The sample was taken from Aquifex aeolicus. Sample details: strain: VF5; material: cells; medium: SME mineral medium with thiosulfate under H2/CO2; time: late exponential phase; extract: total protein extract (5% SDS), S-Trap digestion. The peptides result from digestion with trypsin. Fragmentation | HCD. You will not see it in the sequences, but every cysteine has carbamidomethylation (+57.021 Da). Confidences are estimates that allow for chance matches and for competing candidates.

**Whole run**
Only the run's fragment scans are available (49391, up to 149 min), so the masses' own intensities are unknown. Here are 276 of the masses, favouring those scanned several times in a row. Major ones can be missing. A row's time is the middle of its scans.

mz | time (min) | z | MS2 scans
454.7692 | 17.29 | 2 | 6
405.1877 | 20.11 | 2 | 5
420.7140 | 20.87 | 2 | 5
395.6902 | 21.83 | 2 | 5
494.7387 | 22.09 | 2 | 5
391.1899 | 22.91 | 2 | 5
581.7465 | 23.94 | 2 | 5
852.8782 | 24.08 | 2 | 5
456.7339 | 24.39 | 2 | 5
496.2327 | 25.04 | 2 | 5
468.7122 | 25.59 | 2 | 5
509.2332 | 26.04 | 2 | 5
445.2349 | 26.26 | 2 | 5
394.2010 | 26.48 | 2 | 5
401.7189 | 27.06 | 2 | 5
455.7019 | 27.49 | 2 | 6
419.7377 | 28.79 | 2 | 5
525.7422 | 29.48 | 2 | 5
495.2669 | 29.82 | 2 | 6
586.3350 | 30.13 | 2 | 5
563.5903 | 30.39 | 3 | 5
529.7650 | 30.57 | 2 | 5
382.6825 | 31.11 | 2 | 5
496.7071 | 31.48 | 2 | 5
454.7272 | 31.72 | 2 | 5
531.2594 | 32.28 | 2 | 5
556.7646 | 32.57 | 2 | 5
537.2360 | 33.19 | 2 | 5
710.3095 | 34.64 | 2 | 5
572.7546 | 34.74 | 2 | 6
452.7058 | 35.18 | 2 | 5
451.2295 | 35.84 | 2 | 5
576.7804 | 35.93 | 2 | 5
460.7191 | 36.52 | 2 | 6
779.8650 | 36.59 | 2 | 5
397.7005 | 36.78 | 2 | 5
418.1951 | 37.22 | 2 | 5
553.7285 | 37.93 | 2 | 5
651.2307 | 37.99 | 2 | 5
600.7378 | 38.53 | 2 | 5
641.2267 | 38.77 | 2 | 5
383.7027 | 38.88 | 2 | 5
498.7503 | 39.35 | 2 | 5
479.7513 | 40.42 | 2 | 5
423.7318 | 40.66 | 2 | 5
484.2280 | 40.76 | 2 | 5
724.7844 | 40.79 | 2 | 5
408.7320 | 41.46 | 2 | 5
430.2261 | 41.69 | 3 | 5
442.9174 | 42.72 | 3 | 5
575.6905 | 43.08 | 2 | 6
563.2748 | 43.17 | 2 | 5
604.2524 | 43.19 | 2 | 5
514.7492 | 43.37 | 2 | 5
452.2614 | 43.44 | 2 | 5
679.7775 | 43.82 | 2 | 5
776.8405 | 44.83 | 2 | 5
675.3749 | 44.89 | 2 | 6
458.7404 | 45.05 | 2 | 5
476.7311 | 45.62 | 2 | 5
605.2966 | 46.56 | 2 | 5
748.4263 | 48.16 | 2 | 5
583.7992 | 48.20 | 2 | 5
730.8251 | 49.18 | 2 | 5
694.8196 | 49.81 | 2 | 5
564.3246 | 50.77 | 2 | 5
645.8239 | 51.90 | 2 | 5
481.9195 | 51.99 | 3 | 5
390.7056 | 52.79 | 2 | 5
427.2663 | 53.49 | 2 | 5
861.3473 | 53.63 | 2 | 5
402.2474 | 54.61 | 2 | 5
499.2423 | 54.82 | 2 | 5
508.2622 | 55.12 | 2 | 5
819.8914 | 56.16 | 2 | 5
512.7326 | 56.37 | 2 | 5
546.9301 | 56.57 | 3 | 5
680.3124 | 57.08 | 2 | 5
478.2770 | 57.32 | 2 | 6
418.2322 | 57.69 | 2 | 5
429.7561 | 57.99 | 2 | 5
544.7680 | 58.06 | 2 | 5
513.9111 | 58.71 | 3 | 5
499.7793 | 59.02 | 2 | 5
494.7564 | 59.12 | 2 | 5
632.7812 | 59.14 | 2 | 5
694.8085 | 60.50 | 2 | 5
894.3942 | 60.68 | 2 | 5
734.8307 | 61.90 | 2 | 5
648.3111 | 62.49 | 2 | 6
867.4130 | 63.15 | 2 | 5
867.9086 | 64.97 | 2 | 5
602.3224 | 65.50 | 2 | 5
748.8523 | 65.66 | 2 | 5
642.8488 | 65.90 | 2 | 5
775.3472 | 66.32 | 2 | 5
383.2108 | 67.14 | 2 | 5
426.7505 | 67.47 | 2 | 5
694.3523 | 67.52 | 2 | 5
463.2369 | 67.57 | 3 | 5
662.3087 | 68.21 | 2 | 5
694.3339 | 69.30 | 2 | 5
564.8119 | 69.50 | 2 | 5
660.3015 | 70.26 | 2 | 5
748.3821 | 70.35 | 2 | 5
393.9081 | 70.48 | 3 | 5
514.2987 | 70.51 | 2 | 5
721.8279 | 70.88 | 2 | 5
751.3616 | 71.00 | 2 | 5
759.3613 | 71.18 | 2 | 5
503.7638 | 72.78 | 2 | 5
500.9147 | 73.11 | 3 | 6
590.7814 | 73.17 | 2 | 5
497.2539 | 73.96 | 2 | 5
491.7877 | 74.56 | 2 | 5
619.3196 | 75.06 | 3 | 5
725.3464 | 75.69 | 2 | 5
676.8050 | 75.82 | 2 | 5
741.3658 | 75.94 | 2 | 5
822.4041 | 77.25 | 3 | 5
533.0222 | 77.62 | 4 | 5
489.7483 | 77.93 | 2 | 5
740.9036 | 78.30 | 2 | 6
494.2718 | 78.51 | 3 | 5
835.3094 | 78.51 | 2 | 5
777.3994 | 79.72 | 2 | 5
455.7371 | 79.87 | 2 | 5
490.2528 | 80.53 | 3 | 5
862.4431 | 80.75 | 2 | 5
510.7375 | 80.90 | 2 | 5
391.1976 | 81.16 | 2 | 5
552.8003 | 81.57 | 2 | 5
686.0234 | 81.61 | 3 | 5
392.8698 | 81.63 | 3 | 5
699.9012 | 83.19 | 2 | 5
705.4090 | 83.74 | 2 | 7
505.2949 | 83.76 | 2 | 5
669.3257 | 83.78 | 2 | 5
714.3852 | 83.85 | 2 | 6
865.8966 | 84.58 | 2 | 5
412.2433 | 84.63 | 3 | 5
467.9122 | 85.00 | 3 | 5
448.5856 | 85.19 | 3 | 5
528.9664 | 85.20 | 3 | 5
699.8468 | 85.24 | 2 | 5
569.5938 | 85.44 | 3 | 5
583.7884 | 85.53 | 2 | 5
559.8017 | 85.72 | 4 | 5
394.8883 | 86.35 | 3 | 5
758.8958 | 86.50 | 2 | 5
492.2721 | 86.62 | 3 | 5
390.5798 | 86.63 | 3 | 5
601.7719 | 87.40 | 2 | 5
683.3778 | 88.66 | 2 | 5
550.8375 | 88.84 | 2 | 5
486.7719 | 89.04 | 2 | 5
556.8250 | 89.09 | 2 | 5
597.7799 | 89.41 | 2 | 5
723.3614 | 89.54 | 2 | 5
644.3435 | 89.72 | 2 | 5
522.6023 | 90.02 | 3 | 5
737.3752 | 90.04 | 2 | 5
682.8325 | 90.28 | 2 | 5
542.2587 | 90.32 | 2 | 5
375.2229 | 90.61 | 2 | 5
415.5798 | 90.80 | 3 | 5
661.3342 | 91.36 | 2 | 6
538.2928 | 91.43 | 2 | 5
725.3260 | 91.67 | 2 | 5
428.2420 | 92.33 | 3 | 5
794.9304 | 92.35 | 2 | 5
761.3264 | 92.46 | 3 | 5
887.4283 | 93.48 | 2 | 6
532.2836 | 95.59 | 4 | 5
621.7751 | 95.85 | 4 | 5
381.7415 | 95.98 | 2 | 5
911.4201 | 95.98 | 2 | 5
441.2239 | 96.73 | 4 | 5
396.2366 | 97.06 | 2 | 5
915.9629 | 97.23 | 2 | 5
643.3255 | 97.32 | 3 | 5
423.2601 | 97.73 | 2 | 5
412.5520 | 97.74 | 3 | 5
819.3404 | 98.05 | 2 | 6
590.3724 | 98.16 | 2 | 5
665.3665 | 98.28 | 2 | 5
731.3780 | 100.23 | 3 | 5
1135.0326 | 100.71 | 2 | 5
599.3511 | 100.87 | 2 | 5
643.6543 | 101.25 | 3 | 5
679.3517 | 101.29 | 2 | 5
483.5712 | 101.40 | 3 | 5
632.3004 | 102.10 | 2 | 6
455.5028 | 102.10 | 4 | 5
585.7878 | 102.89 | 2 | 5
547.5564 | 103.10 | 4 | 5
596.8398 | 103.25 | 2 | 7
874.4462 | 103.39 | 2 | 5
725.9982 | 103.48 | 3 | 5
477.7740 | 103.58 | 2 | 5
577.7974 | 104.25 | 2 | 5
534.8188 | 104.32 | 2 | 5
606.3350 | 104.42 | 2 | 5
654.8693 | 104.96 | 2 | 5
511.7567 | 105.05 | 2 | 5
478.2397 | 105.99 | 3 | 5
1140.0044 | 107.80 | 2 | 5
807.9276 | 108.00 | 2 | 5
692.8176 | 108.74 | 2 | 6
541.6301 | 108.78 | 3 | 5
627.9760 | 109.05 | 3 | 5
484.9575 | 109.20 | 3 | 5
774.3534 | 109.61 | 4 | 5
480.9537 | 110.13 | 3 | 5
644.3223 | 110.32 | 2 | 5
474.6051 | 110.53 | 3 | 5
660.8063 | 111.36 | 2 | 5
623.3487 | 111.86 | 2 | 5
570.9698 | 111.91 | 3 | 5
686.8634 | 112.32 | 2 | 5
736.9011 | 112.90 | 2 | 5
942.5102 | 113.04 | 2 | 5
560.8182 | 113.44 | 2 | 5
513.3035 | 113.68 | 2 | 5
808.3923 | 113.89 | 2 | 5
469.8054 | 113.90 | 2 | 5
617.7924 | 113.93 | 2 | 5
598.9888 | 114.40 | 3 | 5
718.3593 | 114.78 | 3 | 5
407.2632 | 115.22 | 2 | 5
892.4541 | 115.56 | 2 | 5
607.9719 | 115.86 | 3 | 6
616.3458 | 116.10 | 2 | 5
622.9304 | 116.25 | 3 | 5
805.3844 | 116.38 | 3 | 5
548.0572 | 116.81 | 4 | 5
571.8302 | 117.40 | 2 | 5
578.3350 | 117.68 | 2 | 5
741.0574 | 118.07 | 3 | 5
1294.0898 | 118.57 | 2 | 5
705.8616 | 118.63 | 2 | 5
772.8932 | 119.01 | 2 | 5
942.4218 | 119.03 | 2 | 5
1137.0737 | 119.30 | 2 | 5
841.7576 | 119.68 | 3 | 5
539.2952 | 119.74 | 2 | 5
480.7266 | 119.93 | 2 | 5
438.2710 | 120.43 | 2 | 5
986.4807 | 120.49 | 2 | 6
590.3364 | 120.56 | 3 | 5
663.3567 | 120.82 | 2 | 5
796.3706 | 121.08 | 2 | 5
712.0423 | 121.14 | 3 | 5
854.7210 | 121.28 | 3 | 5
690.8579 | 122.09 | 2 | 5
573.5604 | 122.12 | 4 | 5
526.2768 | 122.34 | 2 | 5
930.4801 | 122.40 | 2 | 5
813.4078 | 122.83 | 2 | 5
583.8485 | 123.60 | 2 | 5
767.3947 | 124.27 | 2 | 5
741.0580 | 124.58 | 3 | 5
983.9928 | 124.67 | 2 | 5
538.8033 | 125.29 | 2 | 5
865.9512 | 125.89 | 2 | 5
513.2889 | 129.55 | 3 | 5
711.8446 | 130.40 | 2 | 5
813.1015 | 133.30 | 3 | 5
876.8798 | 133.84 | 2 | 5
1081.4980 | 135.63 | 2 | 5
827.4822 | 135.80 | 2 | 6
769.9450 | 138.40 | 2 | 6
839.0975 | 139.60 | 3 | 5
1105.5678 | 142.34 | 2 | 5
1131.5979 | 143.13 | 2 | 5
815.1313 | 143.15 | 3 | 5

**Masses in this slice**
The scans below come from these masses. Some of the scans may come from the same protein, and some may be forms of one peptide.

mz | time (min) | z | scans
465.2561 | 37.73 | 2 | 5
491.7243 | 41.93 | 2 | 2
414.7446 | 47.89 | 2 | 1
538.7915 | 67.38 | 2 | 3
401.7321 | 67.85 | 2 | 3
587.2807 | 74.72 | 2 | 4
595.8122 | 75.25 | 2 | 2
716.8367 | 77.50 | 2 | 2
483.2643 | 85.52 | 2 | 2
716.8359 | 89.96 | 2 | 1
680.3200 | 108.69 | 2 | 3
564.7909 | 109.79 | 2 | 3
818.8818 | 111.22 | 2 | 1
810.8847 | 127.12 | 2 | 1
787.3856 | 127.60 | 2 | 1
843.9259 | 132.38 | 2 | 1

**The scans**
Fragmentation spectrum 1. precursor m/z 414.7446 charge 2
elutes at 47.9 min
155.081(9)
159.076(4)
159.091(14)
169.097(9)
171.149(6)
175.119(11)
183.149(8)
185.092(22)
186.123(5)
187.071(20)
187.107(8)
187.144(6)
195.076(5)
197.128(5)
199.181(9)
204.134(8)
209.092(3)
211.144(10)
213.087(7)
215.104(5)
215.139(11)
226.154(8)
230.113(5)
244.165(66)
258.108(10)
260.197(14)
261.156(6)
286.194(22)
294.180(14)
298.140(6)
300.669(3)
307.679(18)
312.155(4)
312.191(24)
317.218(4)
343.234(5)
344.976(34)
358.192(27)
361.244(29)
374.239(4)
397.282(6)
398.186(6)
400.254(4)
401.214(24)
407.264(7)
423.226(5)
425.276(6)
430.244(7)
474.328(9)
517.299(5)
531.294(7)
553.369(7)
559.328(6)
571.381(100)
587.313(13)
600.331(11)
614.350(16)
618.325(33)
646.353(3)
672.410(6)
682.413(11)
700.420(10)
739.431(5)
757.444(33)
Assigned peaks: 260.197: y2; 361.244: y3; 474.328: y4; 571.381: y5; 286.194: y5++; 700.420: y6; 757.444: y7; 258.108: b3; 343.234: y3-H2O; 553.369: y5-H2O; 682.413: y6-H2O; 739.431: y7-H2O; 230.113: a3; 294.180: internal PLT-H2O; 312.191: internal PLT; 425.276: internal PLTI
Proposed peptide: AGEPLTIK (99%)
Protein: Pyruvate carboxylase n-terminal domain (pycB, O67483)

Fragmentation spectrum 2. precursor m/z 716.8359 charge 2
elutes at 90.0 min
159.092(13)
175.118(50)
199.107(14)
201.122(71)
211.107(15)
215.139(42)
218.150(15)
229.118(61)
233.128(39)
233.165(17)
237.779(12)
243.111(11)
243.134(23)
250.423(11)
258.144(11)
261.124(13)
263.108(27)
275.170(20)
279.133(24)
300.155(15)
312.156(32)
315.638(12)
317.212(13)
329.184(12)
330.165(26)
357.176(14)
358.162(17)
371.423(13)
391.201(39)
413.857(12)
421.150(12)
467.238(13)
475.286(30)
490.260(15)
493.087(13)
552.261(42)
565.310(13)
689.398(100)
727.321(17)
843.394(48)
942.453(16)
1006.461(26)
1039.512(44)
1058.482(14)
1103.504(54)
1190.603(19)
Assigned peaks: 218.150: y2; 565.310: y5; 843.394: y7; 1006.461: y8; 1103.504: y9; 552.261: y9++; 229.118: b2; 330.165: b3; 942.453: y8-CH4SO; 1039.512: y9-CH4SO; 211.107: b2-H2O; 312.156: b3-H2O; 201.122: a2
Proposed peptide: EVTPYYDSM[+15.9949]IAK (99%)
Protein: Pyruvate carboxylase n-terminal domain (pycB, O67483)

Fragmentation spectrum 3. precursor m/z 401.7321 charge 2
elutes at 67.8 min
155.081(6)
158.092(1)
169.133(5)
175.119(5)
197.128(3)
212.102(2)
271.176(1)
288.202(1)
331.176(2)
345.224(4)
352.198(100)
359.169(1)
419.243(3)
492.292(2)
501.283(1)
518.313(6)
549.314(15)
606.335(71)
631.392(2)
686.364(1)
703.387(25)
Assigned peaks: 175.119: y1; 288.202: y2; 345.224: y3; 492.292: y4; 549.314: y5; 606.335: y6; 703.387: y7; 352.198: y7++; 197.128: b2; 158.092: y1-NH3; 271.176: y2-NH3; 686.364: y7-NH3; 169.133: a2; 155.081: internal PG; 212.102: internal PGG; 359.169: internal PGGF
Proposed peptide: VPGGFGIR (99%)
Protein: Pyruvate carboxylase n-terminal domain (pycB, O67483)

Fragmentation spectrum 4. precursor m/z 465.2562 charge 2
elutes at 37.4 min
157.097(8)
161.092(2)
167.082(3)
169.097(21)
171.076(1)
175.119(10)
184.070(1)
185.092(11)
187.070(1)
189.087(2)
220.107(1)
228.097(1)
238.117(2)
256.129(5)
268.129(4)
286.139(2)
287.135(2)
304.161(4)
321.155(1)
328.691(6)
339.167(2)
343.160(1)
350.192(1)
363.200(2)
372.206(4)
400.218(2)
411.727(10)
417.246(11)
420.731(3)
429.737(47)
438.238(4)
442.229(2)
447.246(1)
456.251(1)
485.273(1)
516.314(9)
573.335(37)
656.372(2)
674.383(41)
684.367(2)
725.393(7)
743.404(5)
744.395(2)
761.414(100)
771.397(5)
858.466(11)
Assigned peaks: 175.119: y1; 304.161: y2; 417.246: y3; 516.314: y4; 573.335: y5; 674.383: y6; 761.414: y7; 858.466: y8; 429.737: y8++; 169.097: b2; 256.129: b3; 287.135: y2-NH3; 400.218: y3-NH3; 656.372: y6-H2O; 328.691: y6-H2O++; 743.404: y7-H2O; 744.395: y7-NH3; 372.206: y7-H2O++; 420.731: y8-H2O++; 238.117: b3-H2O; 339.167: b4-H2O; 456.251: precursor-H2O++; 157.097: internal GV; 161.092: internal ST-CO; 167.082: internal PS-H2O; 171.076: internal ST-H2O; 185.092: internal PS; 189.087: internal ST; 268.129: internal PST-H2O; 286.139: internal PST; 343.160: internal PSTG; 442.229: internal PSTGV
Proposed peptide: APSTGVIER (99%)
Protein: Pyruvate carboxylase n-terminal domain (pycB, O67483)

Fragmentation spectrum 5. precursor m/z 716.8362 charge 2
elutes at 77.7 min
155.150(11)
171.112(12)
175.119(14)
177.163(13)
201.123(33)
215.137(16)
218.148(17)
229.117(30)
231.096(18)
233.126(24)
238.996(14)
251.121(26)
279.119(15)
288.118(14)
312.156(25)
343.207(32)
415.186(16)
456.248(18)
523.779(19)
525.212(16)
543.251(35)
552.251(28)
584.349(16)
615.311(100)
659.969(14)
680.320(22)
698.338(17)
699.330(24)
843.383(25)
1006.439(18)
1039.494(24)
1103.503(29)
Same precursor as scan 2, but 12 min earlier. The peaks in common include scan 2's b2, y2, y7, y8, y9 and y9++.
Assigned peaks: 218.148: y2; 680.320: y6; 843.383: y7; 1006.439: y8; 1103.503: y9; 552.251: y9++; 229.117: b2; 1039.494: y9-CH4SO; 543.251: y9-H2O++; 312.156: b3-H2O; 201.123: a2
Proposed peptide: EVTPYYDSM[+15.9949]IAK (99%)
Protein: Pyruvate carboxylase n-terminal domain (pycB, O67483)

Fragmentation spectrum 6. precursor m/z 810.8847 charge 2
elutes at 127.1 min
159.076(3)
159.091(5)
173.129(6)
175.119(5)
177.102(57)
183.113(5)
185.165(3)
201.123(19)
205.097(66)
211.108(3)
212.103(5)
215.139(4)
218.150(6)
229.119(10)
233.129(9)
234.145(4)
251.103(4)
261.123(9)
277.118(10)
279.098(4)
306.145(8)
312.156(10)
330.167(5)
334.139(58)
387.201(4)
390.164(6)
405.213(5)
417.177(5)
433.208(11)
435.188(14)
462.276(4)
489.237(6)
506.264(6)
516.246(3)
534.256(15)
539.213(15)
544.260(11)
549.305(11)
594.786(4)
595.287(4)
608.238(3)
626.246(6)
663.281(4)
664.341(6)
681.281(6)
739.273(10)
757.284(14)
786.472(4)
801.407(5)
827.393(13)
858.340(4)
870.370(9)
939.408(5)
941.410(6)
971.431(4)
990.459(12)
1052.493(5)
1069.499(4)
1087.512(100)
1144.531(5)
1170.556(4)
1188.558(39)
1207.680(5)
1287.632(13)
Assigned peaks: 218.150: y2; 462.276: y4; 549.305: y5; 827.393: y7; 990.459: y8; 1087.512: y9; 544.260: y9++; 1188.558: y10; 594.786: y10++; 1287.632: y11; 205.097: b2; 334.139: b3; 433.208: b4; 534.256: b5; 201.123: y2-NH3; 1069.499: y9-H2O; 1170.556: y10-H2O; 516.246: b5-H2O; 177.102: a2; 306.145: a3; 405.213: a4; 506.264: a5; 211.108: internal EV-H2O; 229.119: internal EV; 233.129: internal PY-CO; 251.103: internal YD-CO; 261.123: internal PY; 277.118: internal FE; 279.098: internal YD; 312.156: internal EVT-H2O; 330.167: internal EVT; 539.213: internal PYYD; 626.246: internal PYYDS; 757.284: internal PYYDSM; 595.287: y10++ M+1
Proposed peptide: GFEVTPYYDSMIAK (99%)
Protein: Pyruvate carboxylase n-terminal domain (pycB, O67483)

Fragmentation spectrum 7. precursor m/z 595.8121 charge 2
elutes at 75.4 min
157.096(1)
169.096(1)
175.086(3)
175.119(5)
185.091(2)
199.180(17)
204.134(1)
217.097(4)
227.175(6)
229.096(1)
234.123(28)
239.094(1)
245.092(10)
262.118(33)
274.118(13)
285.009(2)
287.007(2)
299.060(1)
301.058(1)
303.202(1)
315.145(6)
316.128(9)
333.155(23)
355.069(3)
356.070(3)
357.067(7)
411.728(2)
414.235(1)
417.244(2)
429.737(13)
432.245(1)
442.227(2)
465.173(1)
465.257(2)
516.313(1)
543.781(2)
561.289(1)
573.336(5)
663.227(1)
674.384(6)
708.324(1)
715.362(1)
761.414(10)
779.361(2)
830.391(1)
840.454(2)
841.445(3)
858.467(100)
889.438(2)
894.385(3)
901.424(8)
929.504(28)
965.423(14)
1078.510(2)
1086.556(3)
Compared with scan 4, this peptide measures about 261.11 Da heavier. Recurring here: that scan's y1, y3, y4, y5, y6, y7, y8 and y8++.
Assigned peaks: 175.119: y1; 417.244: y3; 516.313: y4; 573.336: y5; 674.384: y6; 761.414: y7; 858.467: y8; 429.737: y8++; 929.504: y9; 465.257: y9++; 262.118: b2; 333.155: b3; 840.454: y8-H2O; 841.445: y8-NH3; 245.092: b2-NH3; 315.145: b3-H2O; 316.128: b3-NH3; 234.123: a2; 157.096: internal GV; 169.096: internal AP; 185.091: internal PS; 442.227: internal PSTGV
Proposed peptide: NFAPSTGVIER (99%)
Protein: Pyruvate carboxylase n-terminal domain (pycB, O67483)
Looks chimeric with: IIADAM[+15.9949]EEVGK, 2+, precursor 596.30. Ions: 204.134: y2; 227.175: b2; 303.202: y3; 432.245: y4; 561.289: y5; 708.324: y6; 779.361: y7; 894.385: y8; 965.423: y9; 1078.510: y10

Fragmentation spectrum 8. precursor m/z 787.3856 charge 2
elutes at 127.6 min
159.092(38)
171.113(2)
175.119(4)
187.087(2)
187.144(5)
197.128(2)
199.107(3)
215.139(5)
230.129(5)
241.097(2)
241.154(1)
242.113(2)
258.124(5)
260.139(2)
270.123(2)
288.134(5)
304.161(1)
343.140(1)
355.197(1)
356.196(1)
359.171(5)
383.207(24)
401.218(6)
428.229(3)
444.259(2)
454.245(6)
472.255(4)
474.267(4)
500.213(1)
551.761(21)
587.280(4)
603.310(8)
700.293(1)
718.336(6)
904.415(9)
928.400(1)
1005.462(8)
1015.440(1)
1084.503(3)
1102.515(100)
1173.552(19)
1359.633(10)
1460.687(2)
Assigned peaks: 175.119: y1; 304.161: y2; 474.267: y4; 603.310: y5; 718.336: y6; 904.415: y7; 1005.462: y8; 1102.515: y9; 551.761: y9++; 1173.552: y10; 587.280: y10++; 1359.633: y11; 1460.687: y12; 215.139: b2; 401.218: b3; 472.255: b4; 1084.503: y9-H2O; 197.128: b2-H2O; 383.207: b3-H2O; 454.245: b4-H2O; 187.144: a2; 444.259: a4; 171.113: internal AV; 199.107: internal PT; 230.129: internal WA-CO; 258.124: internal WA; 260.139: internal TW-CO; 270.123: internal TW-H2O; 288.134: internal TW; 359.171: internal TWA; 500.213: internal PTWD; 700.293: internal PTWDEA; 159.092: imm(W)
Proposed peptide: ITWAPTWDEAVER (99%)
Protein: Pyruvate carboxylase n-terminal domain (pycB, O67483)

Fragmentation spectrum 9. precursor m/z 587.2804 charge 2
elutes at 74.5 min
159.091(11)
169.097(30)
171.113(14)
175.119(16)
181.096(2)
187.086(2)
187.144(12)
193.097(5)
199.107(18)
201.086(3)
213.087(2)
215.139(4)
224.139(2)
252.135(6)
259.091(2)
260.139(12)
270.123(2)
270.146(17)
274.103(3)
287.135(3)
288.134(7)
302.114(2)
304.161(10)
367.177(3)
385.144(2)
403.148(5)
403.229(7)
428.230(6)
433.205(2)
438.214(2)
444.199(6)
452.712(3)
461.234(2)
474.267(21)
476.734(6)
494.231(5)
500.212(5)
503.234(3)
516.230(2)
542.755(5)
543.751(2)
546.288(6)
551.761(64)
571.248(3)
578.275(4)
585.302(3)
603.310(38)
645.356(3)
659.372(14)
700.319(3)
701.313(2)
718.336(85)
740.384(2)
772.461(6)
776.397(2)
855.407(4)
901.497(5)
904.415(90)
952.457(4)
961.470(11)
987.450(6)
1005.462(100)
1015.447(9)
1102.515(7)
Against scan 8, the neutral mass is about 400.21 Da lighter. Shared peaks include that scan's y2, y4, y5, y6, y7, y8, y9 and y9++.
Assigned peaks: 175.119: y1; 304.161: y2; 403.229: y3; 474.267: y4; 603.310: y5; 718.336: y6; 904.415: y7; 452.712: y7++; 1005.462: y8; 503.234: y8++; 1102.515: y9; 551.761: y9++; 169.097: b2; 270.146: b3; 571.248: b5; 287.135: y2-NH3; 585.302: y5-H2O; 700.319: y6-H2O; 701.313: y6-NH3; 444.199: y7-NH3++; 987.450: y8-H2O; 494.231: y8-H2O++; 542.755: y9-H2O++; 252.135: b3-H2O; 438.214: b4-H2O; 578.275: precursor-H2O++; 171.113: internal AV; 181.096: internal PT-H2O; 199.107: internal PT; 201.086: internal EA; 260.139: internal TW-CO; 270.123: internal TW-H2O; 288.134: internal TW; 302.114: internal WD; 500.212: internal PTWD; 159.091: imm(W)
Proposed peptide: APTWDEAVER (99%)
Protein: Pyruvate carboxylase n-terminal domain (pycB, O67483)

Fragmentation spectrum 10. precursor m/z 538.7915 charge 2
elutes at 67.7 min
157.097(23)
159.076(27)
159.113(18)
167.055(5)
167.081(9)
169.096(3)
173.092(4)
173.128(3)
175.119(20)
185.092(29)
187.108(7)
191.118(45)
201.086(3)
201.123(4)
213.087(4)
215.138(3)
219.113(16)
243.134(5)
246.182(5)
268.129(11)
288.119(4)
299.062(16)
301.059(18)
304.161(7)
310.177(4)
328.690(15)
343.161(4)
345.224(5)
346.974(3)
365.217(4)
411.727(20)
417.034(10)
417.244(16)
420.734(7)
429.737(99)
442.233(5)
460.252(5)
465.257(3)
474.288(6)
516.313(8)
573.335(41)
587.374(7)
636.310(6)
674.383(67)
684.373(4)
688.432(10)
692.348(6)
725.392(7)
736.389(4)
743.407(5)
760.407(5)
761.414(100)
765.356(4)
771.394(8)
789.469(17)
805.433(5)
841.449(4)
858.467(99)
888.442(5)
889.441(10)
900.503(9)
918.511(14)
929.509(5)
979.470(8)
Relative to scan 7, the neutral mass is about 114.04 Da lighter. The peaks in common include scan 7's y4, y5, y6, y7, y8, y8++, y9 and y9++. Moved by the same mass: scan 7's b3 to 219.113 (b2 here).
Assigned peaks: 175.119: y1; 304.161: y2; 417.244: y3; 516.313: y4; 573.335: y5; 674.383: y6; 761.414: y7; 858.467: y8; 429.737: y8++; 929.509: y9; 465.257: y9++; 219.113: b2; 328.690: y6-H2O++; 743.407: y7-H2O; 420.734: y8-H2O++; 191.118: a2; 157.097: internal GV; 159.076: internal TG; 167.081: internal PS-H2O; 169.096: internal AP; 185.092: internal PS; 215.138: internal IE-CO; 243.134: internal IE; 343.161: internal PSTG
Proposed peptide: FAPSTGVIER (99%)
Protein: Pyruvate carboxylase n-terminal domain (pycB, O67483)

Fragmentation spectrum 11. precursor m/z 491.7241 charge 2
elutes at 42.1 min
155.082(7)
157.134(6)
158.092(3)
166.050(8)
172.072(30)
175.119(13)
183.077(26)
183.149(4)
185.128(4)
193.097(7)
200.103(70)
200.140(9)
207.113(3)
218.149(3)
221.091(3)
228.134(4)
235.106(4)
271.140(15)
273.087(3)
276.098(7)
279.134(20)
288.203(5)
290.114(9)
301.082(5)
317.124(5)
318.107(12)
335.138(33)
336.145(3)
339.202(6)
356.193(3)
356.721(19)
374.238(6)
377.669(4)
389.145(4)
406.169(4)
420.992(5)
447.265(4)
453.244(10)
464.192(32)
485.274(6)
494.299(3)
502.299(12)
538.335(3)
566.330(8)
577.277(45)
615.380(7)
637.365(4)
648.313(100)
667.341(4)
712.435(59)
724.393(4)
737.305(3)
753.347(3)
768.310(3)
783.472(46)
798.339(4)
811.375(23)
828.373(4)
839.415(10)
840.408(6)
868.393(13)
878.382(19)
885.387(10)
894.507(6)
Assigned peaks: 175.119: y1; 464.192: y3; 577.277: y4; 648.313: y5; 811.375: y6; 868.393: y7; 172.072: b2; 335.138: b3; 406.169: b4; 158.092: y1-NH3; 317.124: b3-H2O; 318.107: b3-NH3; 389.145: b4-NH3
Proposed peptide: NGYAIECR (99%)
Protein: Pyruvate carboxylase n-terminal domain (pycB, O67483)

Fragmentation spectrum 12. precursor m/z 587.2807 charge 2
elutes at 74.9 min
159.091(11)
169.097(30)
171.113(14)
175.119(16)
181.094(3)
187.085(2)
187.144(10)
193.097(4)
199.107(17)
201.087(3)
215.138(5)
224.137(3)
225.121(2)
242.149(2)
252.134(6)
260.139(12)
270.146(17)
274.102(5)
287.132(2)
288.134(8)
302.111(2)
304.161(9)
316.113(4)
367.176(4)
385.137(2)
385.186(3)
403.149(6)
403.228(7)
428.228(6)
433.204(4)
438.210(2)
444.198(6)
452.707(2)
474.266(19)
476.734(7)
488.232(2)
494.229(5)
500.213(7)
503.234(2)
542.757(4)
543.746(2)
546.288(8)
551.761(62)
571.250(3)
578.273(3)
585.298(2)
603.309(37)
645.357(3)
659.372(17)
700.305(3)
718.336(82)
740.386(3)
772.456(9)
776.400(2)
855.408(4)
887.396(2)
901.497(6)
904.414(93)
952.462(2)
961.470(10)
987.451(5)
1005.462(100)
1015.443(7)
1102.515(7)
Same precursor as scan 9 and at about the same time. Recurring here: scan 9's y5, y6, y7, y7++, y8, y8++, y9 and y9++.
Assigned peaks: 175.119: y1; 304.161: y2; 403.228: y3; 474.266: y4; 603.309: y5; 718.336: y6; 904.414: y7; 452.707: y7++; 1005.462: y8; 503.234: y8++; 1102.515: y9; 551.761: y9++; 169.097: b2; 270.146: b3; 571.250: b5; 287.132: y2-NH3; 585.298: y5-H2O; 887.396: y7-NH3; 444.198: y7-NH3++; 987.451: y8-H2O; 494.229: y8-H2O++; 542.757: y9-H2O++; 252.134: b3-H2O; 438.210: b4-H2O; 242.149: a3; 578.273: precursor-H2O++; 171.113: internal AV; 199.107: internal PT; 201.087: internal EA; 260.139: internal TW-CO; 288.134: internal TW; 302.111: internal WD; 316.113: internal DEA; 367.176: internal PTW-H2O; 385.186: internal PTW; 500.213: internal PTWD; 159.091: imm(W)
Proposed peptide: APTWDEAVER (99%)
Protein: Pyruvate carboxylase n-terminal domain (pycB, O67483)

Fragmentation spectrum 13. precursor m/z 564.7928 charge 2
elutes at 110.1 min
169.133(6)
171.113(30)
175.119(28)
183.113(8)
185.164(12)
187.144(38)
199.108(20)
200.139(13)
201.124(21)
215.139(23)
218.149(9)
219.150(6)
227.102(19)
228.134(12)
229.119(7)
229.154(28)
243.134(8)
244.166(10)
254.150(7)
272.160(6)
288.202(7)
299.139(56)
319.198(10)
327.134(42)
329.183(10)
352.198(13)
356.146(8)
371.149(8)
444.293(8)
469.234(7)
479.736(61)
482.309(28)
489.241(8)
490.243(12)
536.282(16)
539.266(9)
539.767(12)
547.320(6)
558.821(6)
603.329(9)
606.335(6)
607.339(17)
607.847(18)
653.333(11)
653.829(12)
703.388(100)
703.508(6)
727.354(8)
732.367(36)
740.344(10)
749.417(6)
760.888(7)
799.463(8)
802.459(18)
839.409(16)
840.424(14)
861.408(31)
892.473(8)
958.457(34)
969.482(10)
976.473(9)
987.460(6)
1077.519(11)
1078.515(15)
Against scan 3, the neutral mass is about 326.12 Da heavier. Shared peaks include that scan's y1, y2, y6, y7 and y7++.
Assigned peaks: 175.119: y1; 288.202: y2; 606.335: y6; 703.388: y7; 352.198: y7++; 802.459: y8; 327.134: b2; 299.139: a2; 254.150: internal VPG
Proposed peptide: YYVPGGFGIR (95%)
Protein: Pyruvate carboxylase n-terminal domain (pycB, O67483)
Looks chimeric with: GITINITHVEYETAK, 3+, precursor 563.63. Ions: 171.113: b2; 218.149: y2; 272.160: b3; 319.198: y3; 740.344: y6; 839.409: y7; 976.473: y8; 1077.519: y9

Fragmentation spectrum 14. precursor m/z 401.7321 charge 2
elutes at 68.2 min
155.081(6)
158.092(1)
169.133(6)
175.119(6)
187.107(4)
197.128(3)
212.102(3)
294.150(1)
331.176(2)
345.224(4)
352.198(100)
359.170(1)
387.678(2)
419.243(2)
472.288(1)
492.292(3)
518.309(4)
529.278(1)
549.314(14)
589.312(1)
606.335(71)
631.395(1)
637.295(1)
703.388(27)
Same precursor as scan 3 and at about the same time. The peaks in common include scan 3's b2, y1, y3, y4, y5, y6, y7 and y7++.
Assigned peaks: 175.119: y1; 345.224: y3; 492.292: y4; 549.314: y5; 606.335: y6; 703.388: y7; 352.198: y7++; 197.128: b2; 158.092: y1-NH3; 589.312: y6-NH3; 169.133: a2; 155.081: internal PG; 212.102: internal PGG; 359.170: internal PGGF; 529.278: internal PGGFGI
Proposed peptide: VPGGFGIR (99%)
Protein: Pyruvate carboxylase n-terminal domain (pycB, O67483)

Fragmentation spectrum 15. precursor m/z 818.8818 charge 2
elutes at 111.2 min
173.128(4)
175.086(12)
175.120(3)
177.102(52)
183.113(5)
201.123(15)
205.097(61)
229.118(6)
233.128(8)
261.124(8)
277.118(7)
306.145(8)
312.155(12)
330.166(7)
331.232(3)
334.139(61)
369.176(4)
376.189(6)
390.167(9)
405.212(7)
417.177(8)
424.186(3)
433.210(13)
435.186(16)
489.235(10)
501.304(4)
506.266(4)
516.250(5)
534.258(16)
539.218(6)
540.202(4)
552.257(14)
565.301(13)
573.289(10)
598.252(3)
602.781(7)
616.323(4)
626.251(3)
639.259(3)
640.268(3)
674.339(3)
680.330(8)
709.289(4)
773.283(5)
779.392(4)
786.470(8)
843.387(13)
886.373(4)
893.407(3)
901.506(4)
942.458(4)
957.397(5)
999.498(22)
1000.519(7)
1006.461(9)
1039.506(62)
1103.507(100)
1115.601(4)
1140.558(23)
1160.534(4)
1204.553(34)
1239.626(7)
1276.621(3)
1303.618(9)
Relative to scan 6, this peptide measures about 15.99 Da heavier. Shared peaks include that scan's b2, b3, b4 and b5. Moved by the same mass, divided by the ion's charge: that scan's y5 to 565.301, y7 to 843.387, y8 to 1006.461, y9 to 1103.507, y9++ to 552.257.
Assigned peaks: 331.232: y3; 565.301: y5; 680.330: y6; 843.387: y7; 1006.461: y8; 1103.507: y9; 552.257: y9++; 1204.553: y10; 602.781: y10++; 1303.618: y11; 205.097: b2; 334.139: b3; 433.210: b4; 534.258: b5; 201.123: y2-NH3; 501.304: y5-CH4SO; 779.392: y7-CH4SO; 942.458: y8-CH4SO; 1039.506: y9-CH4SO; 1140.558: y10-CH4SO; 1239.626: y11-CH4SO; 516.250: b5-H2O; 177.102: a2; 306.145: a3; 405.212: a4; 229.118: internal EV; 233.128: internal PY-CO; 261.124: internal PY; 277.118: internal FE; 312.155: internal EVT-H2O; 330.166: internal EVT; 376.189: internal FEV; 424.186: internal PYY; 773.283: internal PYYDSM[+15.9949]
Proposed peptide: GFEVTPYYDSM[+15.9949]IAK (99%)
Protein: Pyruvate carboxylase n-terminal domain (pycB, O67483)

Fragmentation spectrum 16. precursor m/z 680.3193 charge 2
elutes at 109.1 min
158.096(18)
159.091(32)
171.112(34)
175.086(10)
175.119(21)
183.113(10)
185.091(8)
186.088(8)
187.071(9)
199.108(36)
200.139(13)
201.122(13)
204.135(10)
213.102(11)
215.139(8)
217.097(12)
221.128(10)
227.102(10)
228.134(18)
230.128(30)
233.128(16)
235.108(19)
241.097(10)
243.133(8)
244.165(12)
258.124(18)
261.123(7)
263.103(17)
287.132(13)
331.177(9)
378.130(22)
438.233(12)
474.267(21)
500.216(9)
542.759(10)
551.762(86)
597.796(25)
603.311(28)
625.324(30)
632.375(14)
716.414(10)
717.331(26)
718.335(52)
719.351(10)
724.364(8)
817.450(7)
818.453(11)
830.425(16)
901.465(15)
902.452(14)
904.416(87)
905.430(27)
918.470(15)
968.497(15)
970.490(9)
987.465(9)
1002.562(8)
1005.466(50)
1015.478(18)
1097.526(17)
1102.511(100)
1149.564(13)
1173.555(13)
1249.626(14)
Compared with scan 12, the neutral mass is about 186.08 Da heavier. Recurring here: scan 12's y1, y4, y5, y6, y7, y8, y9 and y9++.
Assigned peaks: 175.119: y1; 474.267: y4; 603.311: y5; 718.335: y6; 904.416: y7; 1005.466: y8; 1102.511: y9; 551.762: y9++; 1173.555: y10; 258.124: b2; 158.096: y1-NH3; 287.132: y2-NH3; 542.759: y9-H2O++; 230.128: a2; 171.112: internal AV; 199.108: internal PT; 500.216: internal PTWD; 159.091: imm(W)
Proposed peptide: WAPTWDEAVER (99%)
Protein: Pyruvate carboxylase n-terminal domain (pycB, O67483)

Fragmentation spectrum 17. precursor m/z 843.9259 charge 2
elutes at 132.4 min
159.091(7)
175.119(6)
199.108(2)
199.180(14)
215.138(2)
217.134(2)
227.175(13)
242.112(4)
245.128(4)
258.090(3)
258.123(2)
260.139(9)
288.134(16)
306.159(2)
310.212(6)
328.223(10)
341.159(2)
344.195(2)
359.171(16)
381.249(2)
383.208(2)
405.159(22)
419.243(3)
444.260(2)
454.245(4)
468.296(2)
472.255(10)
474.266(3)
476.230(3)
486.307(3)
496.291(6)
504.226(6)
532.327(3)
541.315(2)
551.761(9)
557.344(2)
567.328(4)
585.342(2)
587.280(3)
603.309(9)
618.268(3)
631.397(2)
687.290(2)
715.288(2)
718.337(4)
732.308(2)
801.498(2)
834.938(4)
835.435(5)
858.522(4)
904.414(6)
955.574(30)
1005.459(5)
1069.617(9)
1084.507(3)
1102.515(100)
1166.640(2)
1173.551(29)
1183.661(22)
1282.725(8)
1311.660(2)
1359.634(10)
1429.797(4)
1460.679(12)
Against scan 8, the neutral mass is about 113.08 Da heavier. Shared peaks include that scan's y7, y8, y9, y9++, y10, y10++, y11 and y12. Shifted by that mass: scan 8's b2 to 328.223 (b3 here), b4 to 585.342 (b5 here).
Assigned peaks: 175.119: y1; 474.266: y4; 603.309: y5; 718.337: y6; 904.414: y7; 1005.459: y8; 1102.515: y9; 551.761: y9++; 1173.551: y10; 587.280: y10++; 1359.634: y11; 1460.679: y12; 227.175: b2; 328.223: b3; 585.342: b5; 1084.507: y9-H2O; 310.212: b3-H2O; 496.291: b4-H2O; 567.328: b5-H2O; 199.180: a2; 557.344: a5; 199.108: internal PT; 215.138: internal IT; 258.123: internal WA; 260.139: internal TW-CO; 288.134: internal TW; 341.159: internal TWA-H2O; 359.171: internal TWA; 472.255: internal ITWA; 159.091: imm(W)
Proposed peptide: LITWAPTWDEAVER (99%)
Protein: Pyruvate carboxylase n-terminal domain (pycB, O67483)
Looks chimeric with: CPFVNNPGGLVIIMR, 2+, precursor 843.94. Ions: 258.090: b2; 306.159: y2; 405.159: b3; 419.243: y3; 504.226: b4; 532.327: y4; 618.268: b5; 631.397: y5; 732.308: b6; 801.498: y7; 858.522: y8; 955.574: y9; 1069.617: y10; 1183.661: y11; 1282.725: y12; 1429.797: y13

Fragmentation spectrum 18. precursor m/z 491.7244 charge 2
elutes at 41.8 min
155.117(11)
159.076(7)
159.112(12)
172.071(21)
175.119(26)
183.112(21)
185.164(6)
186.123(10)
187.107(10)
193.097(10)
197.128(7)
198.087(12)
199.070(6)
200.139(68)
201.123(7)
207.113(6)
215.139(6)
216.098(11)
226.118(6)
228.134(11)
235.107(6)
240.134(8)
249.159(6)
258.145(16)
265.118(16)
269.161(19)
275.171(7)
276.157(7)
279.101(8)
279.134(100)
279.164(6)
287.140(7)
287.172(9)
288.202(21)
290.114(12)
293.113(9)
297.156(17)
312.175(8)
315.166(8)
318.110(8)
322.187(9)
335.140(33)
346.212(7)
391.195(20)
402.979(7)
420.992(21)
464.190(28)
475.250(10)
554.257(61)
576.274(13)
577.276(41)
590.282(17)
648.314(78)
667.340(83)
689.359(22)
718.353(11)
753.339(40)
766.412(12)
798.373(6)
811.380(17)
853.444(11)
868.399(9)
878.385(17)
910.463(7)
Same precursor as scan 11 and at about the same time. Recurring here: scan 11's b2, b3, y1, y3, y4, y5, y6 and y7.
Assigned peaks: 175.119: y1; 464.190: y3; 577.276: y4; 648.314: y5; 811.380: y6; 868.399: y7; 172.071: b2; 335.140: b3; 318.110: b3-NH3
Proposed peptide: NGYAIECR (99%)
Protein: Pyruvate carboxylase n-terminal domain (pycB, O67483)

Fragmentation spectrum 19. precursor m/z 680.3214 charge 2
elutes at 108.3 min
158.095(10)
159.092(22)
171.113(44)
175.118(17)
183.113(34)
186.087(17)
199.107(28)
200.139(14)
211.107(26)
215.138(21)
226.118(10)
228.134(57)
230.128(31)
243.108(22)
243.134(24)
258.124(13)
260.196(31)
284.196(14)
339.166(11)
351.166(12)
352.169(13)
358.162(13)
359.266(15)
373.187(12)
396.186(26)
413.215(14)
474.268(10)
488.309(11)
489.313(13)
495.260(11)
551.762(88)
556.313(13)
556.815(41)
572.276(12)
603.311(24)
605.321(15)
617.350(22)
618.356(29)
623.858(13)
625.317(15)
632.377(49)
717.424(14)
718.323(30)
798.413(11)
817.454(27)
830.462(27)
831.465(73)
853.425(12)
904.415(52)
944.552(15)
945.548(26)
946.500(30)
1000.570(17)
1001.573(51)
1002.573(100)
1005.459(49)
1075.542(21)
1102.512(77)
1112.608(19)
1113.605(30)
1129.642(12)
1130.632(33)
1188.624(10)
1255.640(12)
Same precursor as scan 16. Shared peaks include scan 16's y1, y4, y5, y6, y7, y8, y9 and y9++.
Assigned peaks: 175.118: y1; 474.268: y4; 603.311: y5; 718.323: y6; 904.415: y7; 1005.459: y8; 1102.512: y9; 551.762: y9++; 258.124: b2; 158.095: y1-NH3; 230.128: a2; 159.092: imm(W)
Proposed peptide: WAPTWDEAVER (99%)
Protein: Pyruvate carboxylase n-terminal domain (pycB, O67483)

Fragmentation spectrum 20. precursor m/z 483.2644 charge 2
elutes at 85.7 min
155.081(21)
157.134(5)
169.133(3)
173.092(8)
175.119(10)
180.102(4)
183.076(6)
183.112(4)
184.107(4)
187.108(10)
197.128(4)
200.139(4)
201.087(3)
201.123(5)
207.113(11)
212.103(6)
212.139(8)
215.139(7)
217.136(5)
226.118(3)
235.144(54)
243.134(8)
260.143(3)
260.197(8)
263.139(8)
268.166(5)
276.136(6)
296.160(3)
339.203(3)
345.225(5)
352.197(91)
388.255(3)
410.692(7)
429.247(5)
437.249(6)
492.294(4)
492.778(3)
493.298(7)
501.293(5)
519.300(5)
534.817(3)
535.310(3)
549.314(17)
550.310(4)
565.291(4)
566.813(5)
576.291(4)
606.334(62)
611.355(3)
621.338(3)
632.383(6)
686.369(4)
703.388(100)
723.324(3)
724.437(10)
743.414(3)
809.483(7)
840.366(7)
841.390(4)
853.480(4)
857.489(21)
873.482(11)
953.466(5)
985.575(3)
Compared with scan 13, this peptide measures about 163.06 Da lighter. Shared peaks include scan 13's y1, y6, y7 and y7++.
Assigned peaks: 175.119: y1; 345.225: y3; 492.294: y4; 549.314: y5; 606.334: y6; 703.388: y7; 352.197: y7++; 263.139: b2; 235.144: a2; 155.081: internal PG; 169.133: internal VP-CO; 197.128: internal VP; 212.103: internal PGG
Proposed peptide: YVPGGFGIR (99%)
Protein: Pyruvate carboxylase n-terminal domain (pycB, O67483)

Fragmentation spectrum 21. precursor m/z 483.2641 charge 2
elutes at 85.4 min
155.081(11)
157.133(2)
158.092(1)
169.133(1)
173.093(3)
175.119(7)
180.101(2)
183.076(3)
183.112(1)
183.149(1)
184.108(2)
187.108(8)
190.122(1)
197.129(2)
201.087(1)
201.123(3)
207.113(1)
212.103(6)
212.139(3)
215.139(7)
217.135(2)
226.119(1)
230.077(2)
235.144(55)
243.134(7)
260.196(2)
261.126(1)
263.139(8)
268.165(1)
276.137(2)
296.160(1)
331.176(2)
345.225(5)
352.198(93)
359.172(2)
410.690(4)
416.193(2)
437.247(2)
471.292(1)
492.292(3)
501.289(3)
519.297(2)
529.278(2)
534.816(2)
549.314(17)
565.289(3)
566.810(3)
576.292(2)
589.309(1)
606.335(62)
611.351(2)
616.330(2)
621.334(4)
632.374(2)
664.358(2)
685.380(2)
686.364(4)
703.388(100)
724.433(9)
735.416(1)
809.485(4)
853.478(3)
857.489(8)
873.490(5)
Same precursor as scan 20 and at about the same time. Recurring here: that scan's b2, y1, y3, y4, y5, y6, y7 and y7++.
Assigned peaks: 175.119: y1; 345.225: y3; 492.292: y4; 549.314: y5; 606.335: y6; 703.388: y7; 352.198: y7++; 263.139: b2; 158.092: y1-NH3; 589.309: y6-NH3; 686.364: y7-NH3; 235.144: a2; 155.081: internal PG; 169.133: internal VP-CO; 197.129: internal VP; 212.103: internal PGG; 359.172: internal PGGF; 416.193: internal PGGFG; 529.278: internal PGGFGI
Proposed peptide: YVPGGFGIR (99%)
Protein: Pyruvate carboxylase n-terminal domain (pycB, O67483)

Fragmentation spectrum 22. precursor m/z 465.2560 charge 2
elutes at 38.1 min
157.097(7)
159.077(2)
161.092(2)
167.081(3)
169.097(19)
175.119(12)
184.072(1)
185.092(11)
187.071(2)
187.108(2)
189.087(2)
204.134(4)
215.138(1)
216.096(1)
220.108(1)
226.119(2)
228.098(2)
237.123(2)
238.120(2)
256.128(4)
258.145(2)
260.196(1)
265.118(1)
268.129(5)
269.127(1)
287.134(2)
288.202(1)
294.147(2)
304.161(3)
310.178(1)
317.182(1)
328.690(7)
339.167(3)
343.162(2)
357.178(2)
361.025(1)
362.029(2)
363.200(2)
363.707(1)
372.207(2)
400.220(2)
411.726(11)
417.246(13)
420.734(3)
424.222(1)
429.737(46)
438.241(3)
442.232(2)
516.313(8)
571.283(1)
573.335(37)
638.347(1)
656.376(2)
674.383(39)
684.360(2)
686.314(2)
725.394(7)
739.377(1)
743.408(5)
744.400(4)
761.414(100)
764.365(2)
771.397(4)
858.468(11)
Same precursor as scan 4. The peaks in common include scan 4's y2, y3, y4, y5, y6, y7, y8 and y8++.
Assigned peaks: 175.119: y1; 304.161: y2; 417.246: y3; 516.313: y4; 573.335: y5; 674.383: y6; 761.414: y7; 858.468: y8; 429.737: y8++; 169.097: b2; 256.128: b3; 357.178: b4; 287.134: y2-NH3; 400.220: y3-NH3; 656.376: y6-H2O; 328.690: y6-H2O++; 743.408: y7-H2O; 372.207: y7-H2O++; 420.734: y8-H2O++; 238.120: b3-H2O; 339.167: b4-H2O; 157.097: internal GV; 159.077: internal TG; 161.092: internal ST-CO; 167.081: internal PS-H2O; 185.092: internal PS; 189.087: internal ST; 258.145: internal TGV; 343.162: internal PSTG; 442.232: internal PSTGV
Proposed peptide: APSTGVIER (99%)
Protein: Pyruvate carboxylase n-terminal domain (pycB, O67483)

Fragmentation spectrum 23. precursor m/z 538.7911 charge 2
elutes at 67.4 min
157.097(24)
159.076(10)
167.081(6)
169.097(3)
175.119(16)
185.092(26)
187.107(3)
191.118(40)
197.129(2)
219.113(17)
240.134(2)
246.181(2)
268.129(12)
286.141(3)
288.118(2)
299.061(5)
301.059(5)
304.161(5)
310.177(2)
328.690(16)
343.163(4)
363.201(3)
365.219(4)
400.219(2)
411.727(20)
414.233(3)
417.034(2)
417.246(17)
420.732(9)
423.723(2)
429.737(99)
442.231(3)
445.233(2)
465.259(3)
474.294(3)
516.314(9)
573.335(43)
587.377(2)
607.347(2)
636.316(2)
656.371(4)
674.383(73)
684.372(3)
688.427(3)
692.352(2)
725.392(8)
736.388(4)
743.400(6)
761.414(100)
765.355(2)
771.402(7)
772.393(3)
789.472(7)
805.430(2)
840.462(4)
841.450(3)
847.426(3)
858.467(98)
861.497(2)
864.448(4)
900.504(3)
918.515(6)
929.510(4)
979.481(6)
Same precursor as scan 10 and at about the same time. Recurring here: scan 10's y4, y5, y6, y7, y8, y8++, y9 and y9++.
Assigned peaks: 175.119: y1; 304.161: y2; 417.246: y3; 516.314: y4; 573.335: y5; 674.383: y6; 761.414: y7; 858.467: y8; 429.737: y8++; 929.510: y9; 465.259: y9++; 219.113: b2; 400.219: y3-NH3; 656.371: y6-H2O; 328.690: y6-H2O++; 743.400: y7-H2O; 840.462: y8-H2O; 420.732: y8-H2O++; 191.118: a2; 157.097: internal GV; 159.076: internal TG; 167.081: internal PS-H2O; 169.097: internal AP; 185.092: internal PS; 268.129: internal PST-H2O; 286.141: internal PST; 343.163: internal PSTG; 442.231: internal PSTGV
Proposed peptide: FAPSTGVIER (99%)
Protein: Pyruvate carboxylase n-terminal domain (pycB, O67483)

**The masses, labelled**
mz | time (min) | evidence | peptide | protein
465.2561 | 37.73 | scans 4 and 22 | APSTGVIER | pycB
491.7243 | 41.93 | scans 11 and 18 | NGYAIECR | pycB
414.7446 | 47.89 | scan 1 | AGEPLTIK | pycB
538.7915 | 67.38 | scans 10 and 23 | FAPSTGVIER | pycB
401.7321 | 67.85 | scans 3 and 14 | VPGGFGIR | pycB
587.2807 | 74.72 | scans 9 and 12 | APTWDEAVER | pycB
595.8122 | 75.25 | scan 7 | NFAPSTGVIER | pycB
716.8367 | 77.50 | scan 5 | EVTPYYDSM[+15.9949]IAK | pycB
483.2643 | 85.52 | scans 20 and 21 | YVPGGFGIR | pycB
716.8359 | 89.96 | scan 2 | EVTPYYDSM[+15.9949]IAK | pycB
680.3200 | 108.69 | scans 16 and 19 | WAPTWDEAVER | pycB
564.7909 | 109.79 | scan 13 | YYVPGGFGIR | pycB
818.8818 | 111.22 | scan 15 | GFEVTPYYDSM[+15.9949]IAK | pycB
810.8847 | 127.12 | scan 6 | GFEVTPYYDSMIAK | pycB
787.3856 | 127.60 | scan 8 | ITWAPTWDEAVER | pycB
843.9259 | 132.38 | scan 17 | LITWAPTWDEAVER | pycB

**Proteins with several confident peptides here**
- Scans 1, 2, 3, 4, 5, 6, 7, 8, 9, 10, 11, 12, 13, 14, 15, 16, 17, 18, 19, 20, 21, 22 and 23: 14 peptides of Pyruvate carboxylase n-terminal domain (pycB, O67483). These scans cover residues 316-323, 330-337, 346-366 and 374-401 of its 472 residues.